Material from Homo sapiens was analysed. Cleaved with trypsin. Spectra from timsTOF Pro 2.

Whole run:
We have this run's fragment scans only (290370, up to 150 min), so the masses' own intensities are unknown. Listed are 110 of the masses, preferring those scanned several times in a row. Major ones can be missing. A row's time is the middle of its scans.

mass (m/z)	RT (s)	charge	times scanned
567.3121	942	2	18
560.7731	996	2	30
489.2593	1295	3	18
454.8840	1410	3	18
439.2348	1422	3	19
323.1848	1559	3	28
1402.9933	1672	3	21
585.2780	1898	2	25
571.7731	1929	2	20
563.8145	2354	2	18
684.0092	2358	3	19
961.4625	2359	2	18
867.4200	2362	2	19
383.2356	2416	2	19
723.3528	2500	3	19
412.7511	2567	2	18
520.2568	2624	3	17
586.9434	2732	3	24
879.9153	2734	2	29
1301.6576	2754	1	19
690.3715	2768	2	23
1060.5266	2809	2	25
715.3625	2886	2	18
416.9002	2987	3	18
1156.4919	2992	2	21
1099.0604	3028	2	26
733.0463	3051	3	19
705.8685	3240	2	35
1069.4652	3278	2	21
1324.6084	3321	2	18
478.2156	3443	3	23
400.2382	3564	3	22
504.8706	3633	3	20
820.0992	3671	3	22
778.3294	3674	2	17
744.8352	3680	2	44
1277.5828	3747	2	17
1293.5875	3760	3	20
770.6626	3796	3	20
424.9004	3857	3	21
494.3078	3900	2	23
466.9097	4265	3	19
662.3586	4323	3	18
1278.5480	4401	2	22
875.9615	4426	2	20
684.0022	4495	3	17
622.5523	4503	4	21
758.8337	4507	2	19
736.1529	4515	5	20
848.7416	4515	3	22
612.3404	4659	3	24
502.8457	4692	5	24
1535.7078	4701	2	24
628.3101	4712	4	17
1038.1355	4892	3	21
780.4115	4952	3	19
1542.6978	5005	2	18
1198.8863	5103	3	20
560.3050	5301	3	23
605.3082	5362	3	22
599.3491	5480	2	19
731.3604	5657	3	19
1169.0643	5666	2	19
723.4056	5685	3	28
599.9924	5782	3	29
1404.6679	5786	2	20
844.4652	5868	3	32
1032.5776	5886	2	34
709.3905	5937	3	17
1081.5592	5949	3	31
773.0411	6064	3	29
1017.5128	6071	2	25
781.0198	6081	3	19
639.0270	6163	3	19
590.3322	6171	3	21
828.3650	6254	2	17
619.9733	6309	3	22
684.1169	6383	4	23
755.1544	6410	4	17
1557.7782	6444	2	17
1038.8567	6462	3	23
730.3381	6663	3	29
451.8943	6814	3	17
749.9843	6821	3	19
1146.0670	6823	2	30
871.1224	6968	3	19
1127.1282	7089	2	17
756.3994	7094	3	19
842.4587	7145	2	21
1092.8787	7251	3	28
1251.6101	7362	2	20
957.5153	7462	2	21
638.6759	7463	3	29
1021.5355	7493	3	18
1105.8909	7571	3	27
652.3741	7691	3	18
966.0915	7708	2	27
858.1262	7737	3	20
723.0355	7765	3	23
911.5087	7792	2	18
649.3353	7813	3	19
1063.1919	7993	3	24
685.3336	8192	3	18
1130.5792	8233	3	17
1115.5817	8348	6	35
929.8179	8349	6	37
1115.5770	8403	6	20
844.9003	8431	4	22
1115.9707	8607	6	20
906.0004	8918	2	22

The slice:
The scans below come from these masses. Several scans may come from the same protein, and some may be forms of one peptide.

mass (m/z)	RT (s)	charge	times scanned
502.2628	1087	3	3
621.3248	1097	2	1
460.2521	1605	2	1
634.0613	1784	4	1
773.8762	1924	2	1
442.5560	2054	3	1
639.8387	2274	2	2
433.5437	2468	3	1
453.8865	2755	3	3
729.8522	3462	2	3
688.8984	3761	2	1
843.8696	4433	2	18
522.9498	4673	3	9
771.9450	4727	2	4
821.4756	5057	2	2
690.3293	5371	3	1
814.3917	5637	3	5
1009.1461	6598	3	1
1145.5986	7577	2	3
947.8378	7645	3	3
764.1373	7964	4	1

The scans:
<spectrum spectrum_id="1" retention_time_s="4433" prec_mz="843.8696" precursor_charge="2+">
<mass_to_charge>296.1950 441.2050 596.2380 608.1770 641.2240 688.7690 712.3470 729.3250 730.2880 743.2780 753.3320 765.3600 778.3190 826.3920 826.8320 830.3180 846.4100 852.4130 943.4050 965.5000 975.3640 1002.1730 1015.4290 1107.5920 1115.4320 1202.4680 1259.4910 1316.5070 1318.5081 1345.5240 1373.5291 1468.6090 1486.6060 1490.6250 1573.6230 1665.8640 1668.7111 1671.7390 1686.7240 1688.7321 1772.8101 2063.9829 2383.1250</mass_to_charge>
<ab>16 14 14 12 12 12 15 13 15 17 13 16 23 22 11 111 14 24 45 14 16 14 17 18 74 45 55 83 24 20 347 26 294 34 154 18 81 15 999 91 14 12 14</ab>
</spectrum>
Assignment: SILEEDEEDEEPPR
Match probability: 90%
Not ruled out: none
Protein: PWWP domain-containing DNA repair factor 3A (PWWP3A, Q2TAK8)
Peak annotations:
296.1950,b3-H2O
1115.4320,y9
1318.5081,b11
1373.5291,y11
1468.6090,y12-H2O
1486.6060,y12
1686.7240,precursor

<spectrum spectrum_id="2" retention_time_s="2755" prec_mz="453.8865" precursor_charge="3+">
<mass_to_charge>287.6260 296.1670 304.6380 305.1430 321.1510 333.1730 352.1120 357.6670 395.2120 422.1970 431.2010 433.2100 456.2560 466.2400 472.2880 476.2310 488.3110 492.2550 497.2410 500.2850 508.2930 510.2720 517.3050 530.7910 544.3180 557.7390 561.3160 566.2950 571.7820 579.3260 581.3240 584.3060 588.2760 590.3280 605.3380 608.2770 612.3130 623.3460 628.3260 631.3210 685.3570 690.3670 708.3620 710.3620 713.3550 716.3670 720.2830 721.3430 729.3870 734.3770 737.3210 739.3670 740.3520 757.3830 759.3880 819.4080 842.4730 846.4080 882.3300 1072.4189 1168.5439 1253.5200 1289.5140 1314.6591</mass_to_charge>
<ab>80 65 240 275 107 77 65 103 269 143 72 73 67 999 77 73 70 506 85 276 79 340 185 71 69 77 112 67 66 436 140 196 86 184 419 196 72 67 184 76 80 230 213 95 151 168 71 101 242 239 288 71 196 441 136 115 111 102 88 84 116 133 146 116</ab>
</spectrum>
Assignment: no confident match

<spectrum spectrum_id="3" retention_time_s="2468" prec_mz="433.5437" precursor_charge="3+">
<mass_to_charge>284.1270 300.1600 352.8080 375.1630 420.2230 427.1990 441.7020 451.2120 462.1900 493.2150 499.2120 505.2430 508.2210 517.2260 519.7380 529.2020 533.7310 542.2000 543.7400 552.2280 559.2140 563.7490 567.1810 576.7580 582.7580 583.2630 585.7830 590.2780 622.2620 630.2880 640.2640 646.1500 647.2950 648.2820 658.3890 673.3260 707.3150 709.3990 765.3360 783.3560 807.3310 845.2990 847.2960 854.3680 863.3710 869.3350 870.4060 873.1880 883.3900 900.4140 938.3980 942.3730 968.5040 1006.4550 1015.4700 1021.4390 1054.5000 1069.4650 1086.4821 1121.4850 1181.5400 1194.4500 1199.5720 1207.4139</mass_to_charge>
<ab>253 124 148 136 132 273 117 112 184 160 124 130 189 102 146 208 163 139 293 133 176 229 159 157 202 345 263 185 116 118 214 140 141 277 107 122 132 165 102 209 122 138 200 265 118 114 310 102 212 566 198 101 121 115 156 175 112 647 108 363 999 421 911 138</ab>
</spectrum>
Assignment: VIADNVKDWSK plus an aluminium ion in place of three protons (+23.958 Da), site not determined
Match probability: 90%
Not ruled out: none
Protein: Triosephosphate isomerase (TPI1, P60174)
Peak annotations:
420.2230,y3
441.7020,y7-H2O++
499.2120,y8-H2O++
508.2210,y8++
543.7400,y9++
559.2140,y4
576.7580,b10++
883.3900,y7-NH3
900.4140,y7
1069.4650,y9-NH3
1086.4821,y9
1181.5400,y10-H2O
1199.5720,y10

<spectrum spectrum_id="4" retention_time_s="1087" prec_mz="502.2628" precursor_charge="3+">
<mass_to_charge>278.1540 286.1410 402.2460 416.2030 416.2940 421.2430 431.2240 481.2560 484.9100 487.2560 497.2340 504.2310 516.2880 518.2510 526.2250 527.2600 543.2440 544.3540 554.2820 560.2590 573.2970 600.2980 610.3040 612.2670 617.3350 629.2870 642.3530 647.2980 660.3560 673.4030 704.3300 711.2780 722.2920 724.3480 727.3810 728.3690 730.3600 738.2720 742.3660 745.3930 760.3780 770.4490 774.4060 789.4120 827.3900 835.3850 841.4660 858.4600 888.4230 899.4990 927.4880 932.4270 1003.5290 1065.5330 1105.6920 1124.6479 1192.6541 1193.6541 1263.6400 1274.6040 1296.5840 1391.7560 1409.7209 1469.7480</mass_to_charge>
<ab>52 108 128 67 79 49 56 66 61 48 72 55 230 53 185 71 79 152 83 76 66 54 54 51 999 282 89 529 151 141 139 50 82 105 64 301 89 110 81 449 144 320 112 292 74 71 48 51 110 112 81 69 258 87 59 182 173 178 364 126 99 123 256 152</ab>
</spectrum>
Assignment: LMSALTQLKESM[Oxidation]H
Match probability: 20%
Not ruled out: GYIPIYTPFFMR, 10%
Protein: Isoform 5 of Disabled homolog 2-interacting protein (DAB2IP, Q5VWQ8-5), if the peptide is right
Peak annotations (best match):
516.2880,b5
617.3350,b6
727.3810,b7-H2O
728.3690,b7-NH3
742.3660,y6-H2O
745.3930,b7
760.3780,y6
858.4600,b8
888.4230,y7

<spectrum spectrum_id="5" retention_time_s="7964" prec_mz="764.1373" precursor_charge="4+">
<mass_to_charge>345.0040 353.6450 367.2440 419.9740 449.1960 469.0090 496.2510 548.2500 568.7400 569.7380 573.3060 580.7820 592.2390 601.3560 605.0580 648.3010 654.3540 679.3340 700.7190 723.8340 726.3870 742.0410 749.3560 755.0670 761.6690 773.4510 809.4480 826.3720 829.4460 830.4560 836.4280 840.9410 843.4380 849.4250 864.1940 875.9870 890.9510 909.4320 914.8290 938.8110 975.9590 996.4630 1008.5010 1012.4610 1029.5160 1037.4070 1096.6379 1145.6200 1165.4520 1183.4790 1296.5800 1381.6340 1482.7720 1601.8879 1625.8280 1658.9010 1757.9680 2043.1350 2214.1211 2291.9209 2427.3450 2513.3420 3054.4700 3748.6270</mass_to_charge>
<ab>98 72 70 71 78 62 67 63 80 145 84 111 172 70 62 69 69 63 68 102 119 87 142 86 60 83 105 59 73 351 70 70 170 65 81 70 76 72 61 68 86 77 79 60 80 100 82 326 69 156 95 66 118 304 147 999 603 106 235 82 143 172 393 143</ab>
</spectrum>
Assignment: ELASQPDVDGFLVGGASLKPEFVDIINAK with an aluminium ion in place of three protons (+23.958 Da) (unlocalised)
Match probability: 40%
Not ruled out: none
Protein: Triosephosphate isomerase (TPI1, P60174), if the peptide is right
Peak annotations:
573.3060,y10++
1145.6200,y10
1165.4520,b11-H2O
1183.4790,b11
1296.5800,b12
1601.8879,y15
1658.9010,y16
1757.9680,y17
2214.1211,y21

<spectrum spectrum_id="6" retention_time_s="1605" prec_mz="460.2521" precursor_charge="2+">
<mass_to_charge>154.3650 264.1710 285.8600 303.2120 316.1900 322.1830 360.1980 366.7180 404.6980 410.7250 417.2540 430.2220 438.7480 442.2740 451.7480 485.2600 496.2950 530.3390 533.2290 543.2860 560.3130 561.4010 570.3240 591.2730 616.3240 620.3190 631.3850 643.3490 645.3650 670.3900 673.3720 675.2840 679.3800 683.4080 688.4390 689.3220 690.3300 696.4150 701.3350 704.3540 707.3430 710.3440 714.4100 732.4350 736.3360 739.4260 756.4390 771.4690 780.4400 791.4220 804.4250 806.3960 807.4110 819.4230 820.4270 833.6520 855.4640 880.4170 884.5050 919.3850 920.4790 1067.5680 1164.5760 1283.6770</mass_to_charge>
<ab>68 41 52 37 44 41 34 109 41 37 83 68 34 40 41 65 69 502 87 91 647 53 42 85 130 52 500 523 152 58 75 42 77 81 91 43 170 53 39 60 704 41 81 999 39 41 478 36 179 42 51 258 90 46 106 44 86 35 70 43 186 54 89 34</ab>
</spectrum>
Assignment: VLM[Oxidation]GGTLGR
Match probability: 85%
Not ruled out: none
Protein: Epithelial splicing regulatory protein 2 (ESRP2, Q9H6T0)
Peak annotations:
360.1980,b3
410.7250,y8++
451.7480,precursor-NH3++
543.2860,y6-NH3
560.3130,y6
643.3490,y7-CH4SO
690.3300,y7-NH3
707.3430,y7
820.4270,y8

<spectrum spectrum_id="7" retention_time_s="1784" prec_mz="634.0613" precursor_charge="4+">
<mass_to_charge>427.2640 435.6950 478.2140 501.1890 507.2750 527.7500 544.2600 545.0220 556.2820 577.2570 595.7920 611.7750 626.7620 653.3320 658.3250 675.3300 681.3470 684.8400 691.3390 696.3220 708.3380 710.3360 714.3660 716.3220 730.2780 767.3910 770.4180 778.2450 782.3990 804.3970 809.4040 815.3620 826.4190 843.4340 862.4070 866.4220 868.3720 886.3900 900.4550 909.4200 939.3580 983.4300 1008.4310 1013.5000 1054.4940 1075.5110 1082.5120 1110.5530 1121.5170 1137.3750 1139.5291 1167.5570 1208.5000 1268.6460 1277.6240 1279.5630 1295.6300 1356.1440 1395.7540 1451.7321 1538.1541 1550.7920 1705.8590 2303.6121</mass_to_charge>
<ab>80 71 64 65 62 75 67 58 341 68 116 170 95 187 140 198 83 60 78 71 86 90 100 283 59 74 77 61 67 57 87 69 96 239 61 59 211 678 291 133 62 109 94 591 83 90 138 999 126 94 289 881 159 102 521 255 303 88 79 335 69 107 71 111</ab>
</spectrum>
Assignment: GDTGAKGEP[Oxidation]GPVGVQGPP[Oxidation]GPAGEEGKR
Match probability: 40%
Not ruled out: none
Protein: Collagen alpha-1(I) chain (COL1A1, P02452), if the peptide is right
Peak annotations:
658.3250,y6-NH3
716.3220,b8
767.3910,y16-NH3++
843.4340,y8
868.3720,b10-H2O
886.3900,b10
900.4550,y9
983.4300,b11
1013.5000,y10
1082.5120,b12
1110.5530,y11
1121.5170,b13-H2O
1139.5291,b13
1167.5570,y12
1277.6240,y13-H2O
1295.6300,y13
1451.7321,y15
1550.7920,y16

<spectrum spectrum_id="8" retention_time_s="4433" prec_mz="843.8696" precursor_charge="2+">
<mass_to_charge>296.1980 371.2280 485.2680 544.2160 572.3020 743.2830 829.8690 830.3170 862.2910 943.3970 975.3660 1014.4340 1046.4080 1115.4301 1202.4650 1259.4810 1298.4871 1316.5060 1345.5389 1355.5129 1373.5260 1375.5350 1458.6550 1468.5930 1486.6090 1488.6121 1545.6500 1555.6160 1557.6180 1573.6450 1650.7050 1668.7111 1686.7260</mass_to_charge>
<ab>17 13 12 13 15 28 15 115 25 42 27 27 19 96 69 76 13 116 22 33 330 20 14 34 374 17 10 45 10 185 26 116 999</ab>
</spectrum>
Same precursor as scan 1 and at about the same time. Recurring here: that scan's y9, y11 and y12.
Assignment: SILEEDEEDEEPPR
Match probability: 60%
Not ruled out: none
Protein: PWWP domain-containing DNA repair factor 3A (PWWP3A, Q2TAK8), if the peptide is right
Peak annotations:
296.1980,b3-H2O
572.3020,b5
1115.4301,y9
1355.5129,y11-H2O
1373.5260,y11
1468.5930,y12-H2O
1486.6090,y12
1686.7260,precursor

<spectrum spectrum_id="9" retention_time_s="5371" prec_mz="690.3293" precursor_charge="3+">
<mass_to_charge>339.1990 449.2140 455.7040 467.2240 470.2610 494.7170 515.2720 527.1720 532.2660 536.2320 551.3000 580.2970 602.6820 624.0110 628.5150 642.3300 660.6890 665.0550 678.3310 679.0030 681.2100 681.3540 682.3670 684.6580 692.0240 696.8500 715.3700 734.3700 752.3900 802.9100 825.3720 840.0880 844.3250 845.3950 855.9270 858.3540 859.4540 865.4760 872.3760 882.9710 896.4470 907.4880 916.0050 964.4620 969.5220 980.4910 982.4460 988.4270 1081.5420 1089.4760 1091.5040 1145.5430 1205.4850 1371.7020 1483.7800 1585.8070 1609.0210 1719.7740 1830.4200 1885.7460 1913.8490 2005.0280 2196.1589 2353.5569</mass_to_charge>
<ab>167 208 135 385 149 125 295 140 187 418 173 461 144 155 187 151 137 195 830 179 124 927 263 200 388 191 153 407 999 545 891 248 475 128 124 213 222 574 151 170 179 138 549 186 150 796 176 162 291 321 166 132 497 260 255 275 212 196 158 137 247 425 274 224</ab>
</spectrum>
Assignment: RGFPGYM[Oxidation]YTDLATIYER
Match probability: 99%
Not ruled out: none
Protein: V-type proton ATPase subunit B, brain isoform (ATP6V1B2, P21281) (or a close relative)
Peak annotations:
449.2140,y3-H2O
467.2240,y3
494.7170,b8++
515.2720,b5
532.2660,y9-H2O++
536.2320,b9-H2O++
580.2970,y4
678.3310,b6
681.3540,y5
684.6580,precursor-NH3+++
734.3700,y6-H2O
752.3900,y6
825.3720,b7
865.4760,y7
980.4910,y8
988.4270,b8
1081.5420,y9
1089.4760,b9

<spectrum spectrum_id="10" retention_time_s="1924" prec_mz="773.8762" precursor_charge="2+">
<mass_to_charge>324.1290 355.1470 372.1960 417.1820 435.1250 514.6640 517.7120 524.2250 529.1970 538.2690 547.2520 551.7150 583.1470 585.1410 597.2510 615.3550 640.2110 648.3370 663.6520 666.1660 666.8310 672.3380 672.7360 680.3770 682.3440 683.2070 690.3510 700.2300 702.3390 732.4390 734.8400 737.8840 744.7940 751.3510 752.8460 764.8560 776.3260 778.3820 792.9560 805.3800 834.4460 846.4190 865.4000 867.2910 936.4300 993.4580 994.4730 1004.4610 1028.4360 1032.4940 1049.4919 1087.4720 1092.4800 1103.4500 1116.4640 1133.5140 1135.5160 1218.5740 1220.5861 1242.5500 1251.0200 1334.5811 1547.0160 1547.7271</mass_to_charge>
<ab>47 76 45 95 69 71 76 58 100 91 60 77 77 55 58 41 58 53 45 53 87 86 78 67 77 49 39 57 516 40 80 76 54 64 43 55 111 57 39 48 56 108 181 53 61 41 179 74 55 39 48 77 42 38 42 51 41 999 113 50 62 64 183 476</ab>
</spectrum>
Assignment: SGALPQQYPASGENK
Match probability: 75%
Not ruled out: none
Protein: Zinc finger transcription factor Trps1 (TRPS1, Q9UHF7), if the peptide is right
Peak annotations:
682.3440,b7
702.3390,y7
865.4000,y8
993.4580,y9
1218.5740,y11

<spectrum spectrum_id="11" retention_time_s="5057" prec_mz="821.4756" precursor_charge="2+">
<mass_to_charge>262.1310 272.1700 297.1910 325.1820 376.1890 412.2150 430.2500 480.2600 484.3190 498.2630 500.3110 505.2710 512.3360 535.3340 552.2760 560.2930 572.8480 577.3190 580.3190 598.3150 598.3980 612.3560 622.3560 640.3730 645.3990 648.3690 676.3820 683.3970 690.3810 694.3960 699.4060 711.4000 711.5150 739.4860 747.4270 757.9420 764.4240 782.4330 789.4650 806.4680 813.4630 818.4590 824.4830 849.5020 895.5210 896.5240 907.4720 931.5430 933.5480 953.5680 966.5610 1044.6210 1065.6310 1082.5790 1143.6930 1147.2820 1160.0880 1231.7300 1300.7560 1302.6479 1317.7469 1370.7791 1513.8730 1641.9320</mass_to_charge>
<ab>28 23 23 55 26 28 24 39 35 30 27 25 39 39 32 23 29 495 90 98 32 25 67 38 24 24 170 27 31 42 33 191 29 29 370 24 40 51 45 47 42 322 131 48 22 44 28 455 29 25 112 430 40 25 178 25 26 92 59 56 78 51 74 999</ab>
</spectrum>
Assignment: AGPVSSVLLAAVPAHPR
Match probability: 99%
Not ruled out: none
Protein: V-set and immunoglobulin domain-containing protein 10-like (VSIG10L, Q86VR7)
Peak annotations:
272.1700,y2
297.1910,a4
325.1820,b4
412.2150,b5
480.2600,y4
560.2930,y5-NH3
577.3190,y5
580.3190,b7-H2O
598.3150,b7
676.3820,y6
711.4000,b8
747.4270,y7
806.4680,b9-H2O
818.4590,y8
824.4830,b9
895.5210,b10
931.5430,y9
966.5610,b11
1044.6210,y10
1065.6310,b12
1143.6930,y11
1300.7560,y13-NH3
1317.7469,y13
1370.7791,b15
1513.8730,y15
1641.9320,precursor

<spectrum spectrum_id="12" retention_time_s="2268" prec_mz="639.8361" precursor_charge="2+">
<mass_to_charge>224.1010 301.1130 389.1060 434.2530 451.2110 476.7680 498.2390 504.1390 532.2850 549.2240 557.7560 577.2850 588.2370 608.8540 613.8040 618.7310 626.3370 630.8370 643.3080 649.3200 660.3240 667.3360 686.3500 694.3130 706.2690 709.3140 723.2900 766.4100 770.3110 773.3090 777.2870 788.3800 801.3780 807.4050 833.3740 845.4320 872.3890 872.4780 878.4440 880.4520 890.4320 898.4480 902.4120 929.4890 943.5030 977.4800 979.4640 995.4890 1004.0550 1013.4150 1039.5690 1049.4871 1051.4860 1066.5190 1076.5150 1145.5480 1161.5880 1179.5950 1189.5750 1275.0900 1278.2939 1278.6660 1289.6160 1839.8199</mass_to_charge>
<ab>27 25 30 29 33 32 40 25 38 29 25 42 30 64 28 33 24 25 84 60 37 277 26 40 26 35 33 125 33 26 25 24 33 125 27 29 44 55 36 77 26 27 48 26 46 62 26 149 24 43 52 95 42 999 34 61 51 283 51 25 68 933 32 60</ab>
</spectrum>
Assignment: not identified

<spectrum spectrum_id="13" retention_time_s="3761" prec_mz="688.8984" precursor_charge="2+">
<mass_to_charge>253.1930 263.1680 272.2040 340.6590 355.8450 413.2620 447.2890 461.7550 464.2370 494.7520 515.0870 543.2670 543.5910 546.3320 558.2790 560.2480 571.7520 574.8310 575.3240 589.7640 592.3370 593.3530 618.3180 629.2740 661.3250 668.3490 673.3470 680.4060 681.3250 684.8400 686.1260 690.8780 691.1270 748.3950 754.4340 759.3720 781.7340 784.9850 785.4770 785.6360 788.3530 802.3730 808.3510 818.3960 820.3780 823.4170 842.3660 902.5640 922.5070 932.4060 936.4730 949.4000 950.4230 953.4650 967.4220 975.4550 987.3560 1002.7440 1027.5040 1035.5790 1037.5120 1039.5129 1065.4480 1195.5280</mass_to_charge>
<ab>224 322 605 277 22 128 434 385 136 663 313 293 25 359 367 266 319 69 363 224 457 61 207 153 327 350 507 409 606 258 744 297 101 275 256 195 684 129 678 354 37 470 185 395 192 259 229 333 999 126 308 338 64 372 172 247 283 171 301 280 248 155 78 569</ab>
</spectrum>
Assignment: EVLLHPLVAETR
Match probability: 90%
Not ruled out: none
Protein: V-set and immunoglobulin domain-containing protein 10-like (VSIG10L, Q86VR7)
Peak annotations:
461.7550,y8++
558.2790,y5-NH3
574.8310,y10++
575.3240,y5
592.3370,b5
922.5070,y8
1035.5790,y9

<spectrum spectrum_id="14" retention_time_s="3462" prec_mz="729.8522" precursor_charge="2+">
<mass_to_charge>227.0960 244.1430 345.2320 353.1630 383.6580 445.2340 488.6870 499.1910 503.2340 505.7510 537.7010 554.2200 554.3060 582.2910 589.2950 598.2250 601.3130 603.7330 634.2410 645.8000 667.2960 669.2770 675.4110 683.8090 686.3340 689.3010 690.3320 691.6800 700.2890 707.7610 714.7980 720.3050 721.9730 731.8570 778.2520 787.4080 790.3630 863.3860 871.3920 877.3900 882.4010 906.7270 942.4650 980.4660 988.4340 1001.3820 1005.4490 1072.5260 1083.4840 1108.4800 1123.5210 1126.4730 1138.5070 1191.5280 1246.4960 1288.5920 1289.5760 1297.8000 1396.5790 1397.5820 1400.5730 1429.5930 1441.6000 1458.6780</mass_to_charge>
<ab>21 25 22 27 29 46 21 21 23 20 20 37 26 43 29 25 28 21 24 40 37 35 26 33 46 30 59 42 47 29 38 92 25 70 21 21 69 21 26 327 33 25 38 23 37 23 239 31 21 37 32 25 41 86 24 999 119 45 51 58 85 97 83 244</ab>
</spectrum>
Assignment: GLPWQSSDQDVAR
Match probability: 99%
Not ruled out: none
Protein: Epithelial splicing regulatory protein 2 (ESRP2, Q9H6T0)
Peak annotations:
503.2340,y9++
554.3060,a5
582.2910,b5
790.3630,y7
871.3920,b8
877.3900,y8
988.4340,y9-NH3
1005.4490,y9
1191.5280,y10
1288.5920,y11
1458.6780,precursor

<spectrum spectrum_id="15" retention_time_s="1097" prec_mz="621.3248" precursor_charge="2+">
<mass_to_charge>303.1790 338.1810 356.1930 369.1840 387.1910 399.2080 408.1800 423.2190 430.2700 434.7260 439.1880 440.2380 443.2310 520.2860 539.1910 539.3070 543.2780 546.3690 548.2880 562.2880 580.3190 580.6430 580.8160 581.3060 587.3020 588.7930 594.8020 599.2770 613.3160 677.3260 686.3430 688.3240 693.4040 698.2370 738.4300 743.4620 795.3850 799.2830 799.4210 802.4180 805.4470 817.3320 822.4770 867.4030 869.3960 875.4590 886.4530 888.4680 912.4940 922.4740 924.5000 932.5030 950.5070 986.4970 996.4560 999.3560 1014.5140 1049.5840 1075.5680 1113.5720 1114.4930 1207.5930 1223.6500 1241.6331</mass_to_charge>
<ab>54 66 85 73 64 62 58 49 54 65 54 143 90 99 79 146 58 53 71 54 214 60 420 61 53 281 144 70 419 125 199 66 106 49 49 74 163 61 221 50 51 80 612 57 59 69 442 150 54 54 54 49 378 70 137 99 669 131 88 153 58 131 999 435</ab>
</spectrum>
Assignment: QVQSLM[Oxidation]VHQR
Match probability: 99%
Not ruled out: none
Protein: SWI/SNF-related matrix-associated actin-dependent regulator of chromatin subfamily E member 1 (SMARCE1, Q969G3)
Peak annotations:
303.1790,y2
338.1810,b3-H2O
356.1930,b3
434.7260,y7-H2O++
440.2380,y3
443.2310,b4
539.3070,y4
548.2880,y9-H2O++
686.3430,y5
799.4210,y6
802.4180,b7
886.4530,y7
1014.5140,y8
1049.5840,y9-CH4SO
1113.5720,y9

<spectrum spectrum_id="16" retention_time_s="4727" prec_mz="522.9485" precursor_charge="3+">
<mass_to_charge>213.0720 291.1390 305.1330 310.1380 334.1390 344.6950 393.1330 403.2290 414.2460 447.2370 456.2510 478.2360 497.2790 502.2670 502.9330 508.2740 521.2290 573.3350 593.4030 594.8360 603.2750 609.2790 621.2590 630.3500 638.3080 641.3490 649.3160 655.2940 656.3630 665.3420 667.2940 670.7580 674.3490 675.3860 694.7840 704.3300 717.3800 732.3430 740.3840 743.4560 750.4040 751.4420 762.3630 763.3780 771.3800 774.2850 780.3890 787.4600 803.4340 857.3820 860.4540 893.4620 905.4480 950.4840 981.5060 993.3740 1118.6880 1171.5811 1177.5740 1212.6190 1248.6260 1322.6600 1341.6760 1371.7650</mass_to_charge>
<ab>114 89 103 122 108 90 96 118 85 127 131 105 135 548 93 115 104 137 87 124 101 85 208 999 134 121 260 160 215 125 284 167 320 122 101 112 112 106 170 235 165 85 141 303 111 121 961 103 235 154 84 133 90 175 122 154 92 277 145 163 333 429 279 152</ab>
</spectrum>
Assignment: KQSLGELIGTLNAAK, carrying an aluminium ion in place of three protons (+23.958 Da) at an undetermined site
Match probability: 40%
Not ruled out: none
Protein: Triosephosphate isomerase (TPI1, P60174), if the peptide is right
Peak annotations:
403.2290,y4
447.2370,b8++
656.3630,y7-H2O
667.2940,b6
762.3630,b7-H2O
780.3890,b7
787.4600,y8
893.4620,b8
950.4840,b9

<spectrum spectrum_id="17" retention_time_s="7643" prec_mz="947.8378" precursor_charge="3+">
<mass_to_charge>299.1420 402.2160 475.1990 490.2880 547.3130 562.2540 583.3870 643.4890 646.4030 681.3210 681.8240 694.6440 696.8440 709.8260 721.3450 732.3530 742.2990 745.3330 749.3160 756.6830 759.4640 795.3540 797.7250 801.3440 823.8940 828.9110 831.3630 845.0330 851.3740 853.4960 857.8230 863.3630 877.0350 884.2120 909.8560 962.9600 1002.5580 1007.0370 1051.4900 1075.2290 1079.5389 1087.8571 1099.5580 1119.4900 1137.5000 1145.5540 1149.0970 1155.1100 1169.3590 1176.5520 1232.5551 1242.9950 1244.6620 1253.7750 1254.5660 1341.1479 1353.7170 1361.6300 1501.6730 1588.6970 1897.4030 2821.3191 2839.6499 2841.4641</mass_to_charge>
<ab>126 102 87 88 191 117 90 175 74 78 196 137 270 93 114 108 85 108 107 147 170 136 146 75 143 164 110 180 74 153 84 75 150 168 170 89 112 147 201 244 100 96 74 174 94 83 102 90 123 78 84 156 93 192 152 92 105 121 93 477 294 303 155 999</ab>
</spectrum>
Assignment: FSAETHSAASFPQQVGGPLAVLVGTTIR
Match probability: 90%
Not ruled out: none
Protein: V-set and immunoglobulin domain-containing protein 10-like (VSIG10L, Q86VR7)
Peak annotations:
547.3130,y5
681.3210,b13++
745.3330,b14++
759.4640,y7
831.3630,b8
853.4960,y17++
1253.7750,y13
1361.6300,b13
2841.4641,precursor

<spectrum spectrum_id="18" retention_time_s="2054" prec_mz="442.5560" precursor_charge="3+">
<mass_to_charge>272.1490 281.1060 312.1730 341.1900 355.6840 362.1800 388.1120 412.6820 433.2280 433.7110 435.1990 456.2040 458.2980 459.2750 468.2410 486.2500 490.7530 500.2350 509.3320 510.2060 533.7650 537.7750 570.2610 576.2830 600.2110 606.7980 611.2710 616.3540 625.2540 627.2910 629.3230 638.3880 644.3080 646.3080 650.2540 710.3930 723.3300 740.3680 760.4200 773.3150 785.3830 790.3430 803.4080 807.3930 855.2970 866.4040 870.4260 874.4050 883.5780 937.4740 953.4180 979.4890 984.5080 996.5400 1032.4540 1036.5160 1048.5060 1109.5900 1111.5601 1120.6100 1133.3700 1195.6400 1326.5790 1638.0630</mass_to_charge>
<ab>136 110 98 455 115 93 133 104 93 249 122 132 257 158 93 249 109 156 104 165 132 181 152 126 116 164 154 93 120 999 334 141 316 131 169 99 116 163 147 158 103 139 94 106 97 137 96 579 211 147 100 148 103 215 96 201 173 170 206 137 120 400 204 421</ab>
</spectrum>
Assignment: unidentified

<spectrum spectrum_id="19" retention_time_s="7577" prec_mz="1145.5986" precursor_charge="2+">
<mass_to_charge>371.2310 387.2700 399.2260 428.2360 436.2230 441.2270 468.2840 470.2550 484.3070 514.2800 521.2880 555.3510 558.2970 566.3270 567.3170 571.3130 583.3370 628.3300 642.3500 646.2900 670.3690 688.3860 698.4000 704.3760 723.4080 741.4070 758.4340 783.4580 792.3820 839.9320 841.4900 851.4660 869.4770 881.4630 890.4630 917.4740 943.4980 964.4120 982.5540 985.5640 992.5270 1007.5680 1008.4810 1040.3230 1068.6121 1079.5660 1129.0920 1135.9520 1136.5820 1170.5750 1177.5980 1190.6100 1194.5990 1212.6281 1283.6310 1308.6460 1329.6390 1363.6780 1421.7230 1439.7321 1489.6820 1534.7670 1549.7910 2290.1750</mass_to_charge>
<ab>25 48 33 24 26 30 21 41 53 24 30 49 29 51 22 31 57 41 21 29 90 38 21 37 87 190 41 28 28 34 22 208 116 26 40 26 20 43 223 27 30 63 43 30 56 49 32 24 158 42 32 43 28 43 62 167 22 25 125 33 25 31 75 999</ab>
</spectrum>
Assignment: GVLELASAQLDDAGVYTAEVIR
Match probability: 99%
Not ruled out: none
Protein: V-set and immunoglobulin domain-containing protein 10-like (VSIG10L, Q86VR7)
Peak annotations:
371.2310,a4
387.2700,y3
399.2260,b4
555.3510,a6
583.3370,b6
670.3690,b7
688.3860,y6
723.4080,b8-H2O
741.4070,b8
851.4660,y7
869.4770,b9
982.5540,b10
1007.5680,y9
1079.5660,b11-H2O
1136.5820,precursor-H2O++
1194.5990,b12-H2O
1212.6281,b12
1283.6310,b13
1308.6460,y12
1421.7230,y13
1439.7321,b15
1549.7910,y14
2290.1750,precursor

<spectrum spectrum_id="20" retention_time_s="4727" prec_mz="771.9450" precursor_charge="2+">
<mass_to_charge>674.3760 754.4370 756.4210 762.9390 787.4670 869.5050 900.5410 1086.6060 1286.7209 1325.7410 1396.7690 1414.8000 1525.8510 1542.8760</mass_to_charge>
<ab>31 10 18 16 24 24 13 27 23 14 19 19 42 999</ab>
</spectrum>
Assignment: KQSLGELIGTLNAAK
Match probability: 99%
Not ruled out: none
Protein: Triosephosphate isomerase (TPI1, P60174)
Peak annotations:
674.3760,y7
756.4210,b7
762.9390,precursor-H2O++
787.4670,y8
869.5050,b8
900.5410,y9
1086.6060,y11
1286.7209,y13
1325.7410,b13
1396.7690,b14
1414.8000,y14
1542.8760,precursor

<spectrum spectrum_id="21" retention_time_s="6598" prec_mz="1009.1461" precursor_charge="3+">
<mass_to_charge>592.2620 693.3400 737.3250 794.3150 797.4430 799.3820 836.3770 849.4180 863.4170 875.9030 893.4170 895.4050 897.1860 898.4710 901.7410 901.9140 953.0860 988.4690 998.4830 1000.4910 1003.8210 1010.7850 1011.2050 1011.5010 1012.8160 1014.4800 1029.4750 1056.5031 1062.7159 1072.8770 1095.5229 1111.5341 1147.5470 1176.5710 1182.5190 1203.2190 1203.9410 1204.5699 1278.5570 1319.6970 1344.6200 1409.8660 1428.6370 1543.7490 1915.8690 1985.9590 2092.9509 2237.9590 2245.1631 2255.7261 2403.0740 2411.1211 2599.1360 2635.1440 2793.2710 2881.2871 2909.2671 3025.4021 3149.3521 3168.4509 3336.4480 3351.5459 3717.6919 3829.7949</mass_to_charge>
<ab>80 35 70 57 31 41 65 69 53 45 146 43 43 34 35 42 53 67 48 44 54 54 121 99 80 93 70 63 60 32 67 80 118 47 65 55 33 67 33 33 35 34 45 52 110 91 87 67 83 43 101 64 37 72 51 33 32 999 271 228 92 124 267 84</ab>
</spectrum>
Assignment: SKDVVDYSEENFAIVFAAM[Oxidation]GVNM[Oxidation]ETAR
Match probability: 90%
Not ruled out: none
Protein: V-type proton ATPase subunit B, brain isoform (ATP6V1B2, P21281)
Peak annotations:
737.3250,y6
799.3820,b14++
836.3770,y7
893.4170,y8
1095.5229,b20++
1182.5190,y11
1428.6370,y13
1985.9590,b18
2403.0740,b22
2793.2710,y25-NH3
3025.4021,precursor

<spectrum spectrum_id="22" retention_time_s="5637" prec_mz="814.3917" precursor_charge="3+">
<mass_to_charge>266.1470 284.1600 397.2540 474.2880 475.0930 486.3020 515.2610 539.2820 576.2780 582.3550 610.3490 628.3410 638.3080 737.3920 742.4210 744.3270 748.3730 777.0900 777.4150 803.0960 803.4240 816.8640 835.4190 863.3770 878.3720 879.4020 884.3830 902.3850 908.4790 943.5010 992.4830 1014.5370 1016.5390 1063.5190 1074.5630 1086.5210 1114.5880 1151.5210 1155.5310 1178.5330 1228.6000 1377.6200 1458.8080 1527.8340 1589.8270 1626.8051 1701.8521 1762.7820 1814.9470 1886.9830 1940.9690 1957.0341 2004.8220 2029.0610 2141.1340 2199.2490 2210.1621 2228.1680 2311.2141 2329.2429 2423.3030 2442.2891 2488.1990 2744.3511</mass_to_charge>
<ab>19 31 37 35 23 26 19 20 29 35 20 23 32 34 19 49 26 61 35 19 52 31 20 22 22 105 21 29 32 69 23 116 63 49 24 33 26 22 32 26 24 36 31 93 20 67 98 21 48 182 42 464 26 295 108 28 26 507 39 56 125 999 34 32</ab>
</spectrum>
Assignment: IYPEEM[Oxidation]IQTGISAIDGM[Oxidation]NSIAR
Match probability: 60%
Not ruled out: none
Protein: V-type proton ATPase subunit B, brain isoform (ATP6V1B2, P21281), if the peptide is right
Peak annotations:
879.4020,y8
992.4830,y9
1063.5190,y10
1155.5310,y21-H2O++
1178.5330,b10
Likely co-fragmented peptide: LTSLAAALDENKDGKVNIDDLVK/3 at m/z 814.77, with y16 1814.9470, y18 1957.0341, y20 2141.1340, y21 2228.1680

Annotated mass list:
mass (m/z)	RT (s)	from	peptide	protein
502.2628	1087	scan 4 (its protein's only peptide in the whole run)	LMSALTQLKESM[Oxidation]H (only a guess)	DAB2IP, if the peptide is right (rests on one peptide)
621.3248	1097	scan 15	QVQSLM[Oxidation]VHQR	SMARCE1
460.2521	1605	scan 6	VLM[Oxidation]GGTLGR	ESRP2
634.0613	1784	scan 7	GDTGAKGEP[Oxidation]GPVGVQGPP[Oxidation]GPAGEEGKR (only a guess)	COL1A1, if the peptide is right
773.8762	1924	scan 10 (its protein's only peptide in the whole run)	SGALPQQYPASGENK (uncertain)	TRPS1, if the peptide is right (rests on one peptide)
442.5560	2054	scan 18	not assigned	-
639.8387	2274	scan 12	not assigned	-
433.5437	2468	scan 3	VIADNVKDWSK + an aluminium ion in place of three protons (+23.958 Da) (site open)	TPI1
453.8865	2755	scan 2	not assigned	-
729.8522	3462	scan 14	GLPWQSSDQDVAR	ESRP2
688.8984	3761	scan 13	EVLLHPLVAETR	VSIG10L
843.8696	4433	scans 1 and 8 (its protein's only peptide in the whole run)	SILEEDEEDEEPPR	PWWP3A (rests on one peptide)
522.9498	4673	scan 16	KQSLGELIGTLNAAK with an aluminium ion in place of three protons (+23.958 Da) (unlocalised) (only a guess)	TPI1, if the peptide is right
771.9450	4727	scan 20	KQSLGELIGTLNAAK	TPI1
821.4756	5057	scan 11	AGPVSSVLLAAVPAHPR	VSIG10L
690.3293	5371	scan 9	RGFPGYM[Oxidation]YTDLATIYER	ATP6V1B2 (or a close relative)
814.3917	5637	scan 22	IYPEEM[Oxidation]IQTGISAIDGM[Oxidation]NSIAR (uncertain)	ATP6V1B2, if the peptide is right
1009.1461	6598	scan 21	SKDVVDYSEENFAIVFAAM[Oxidation]GVNM[Oxidation]ETAR	ATP6V1B2
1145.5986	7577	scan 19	GVLELASAQLDDAGVYTAEVIR	VSIG10L
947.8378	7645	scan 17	FSAETHSAASFPQQVGGPLAVLVGTTIR	VSIG10L
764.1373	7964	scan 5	ELASQPDVDGFLVGGASLKPEFVDIINAK plus an aluminium ion in place of three protons (+23.958 Da), site not determined (only a guess)	TPI1, if the peptide is right

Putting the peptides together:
- Scans 3 and 20: 2 peptides of Triosephosphate isomerase (TPI1, P60174). These scans cover residues 19-33 and 150-160 of its 249 residues. Scans 5 and 16 may belong here too.
- Scans 6 and 14: 2 peptides of Epithelial splicing regulatory protein 2 (ESRP2, Q9H6T0). These scans cover residues 263-275 and 561-569 of its 727 residues.
- Scans 9 and 21: 2 peptides of V-type proton ATPase subunit B, brain isoform (ATP6V1B2, P21281). These scans cover residues 216-242 and 321-337 of its 511 residues. 1 of the peptides could also come from a close relative. Scan 22 may belong here too.
- Scans 11, 13, 17 and 19: 4 peptides of V-set and immunoglobulin domain-containing protein 10-like (VSIG10L, Q86VR7). These scans cover residues 181-208, 262-283, 537-553 and 581-592 of its 867 residues.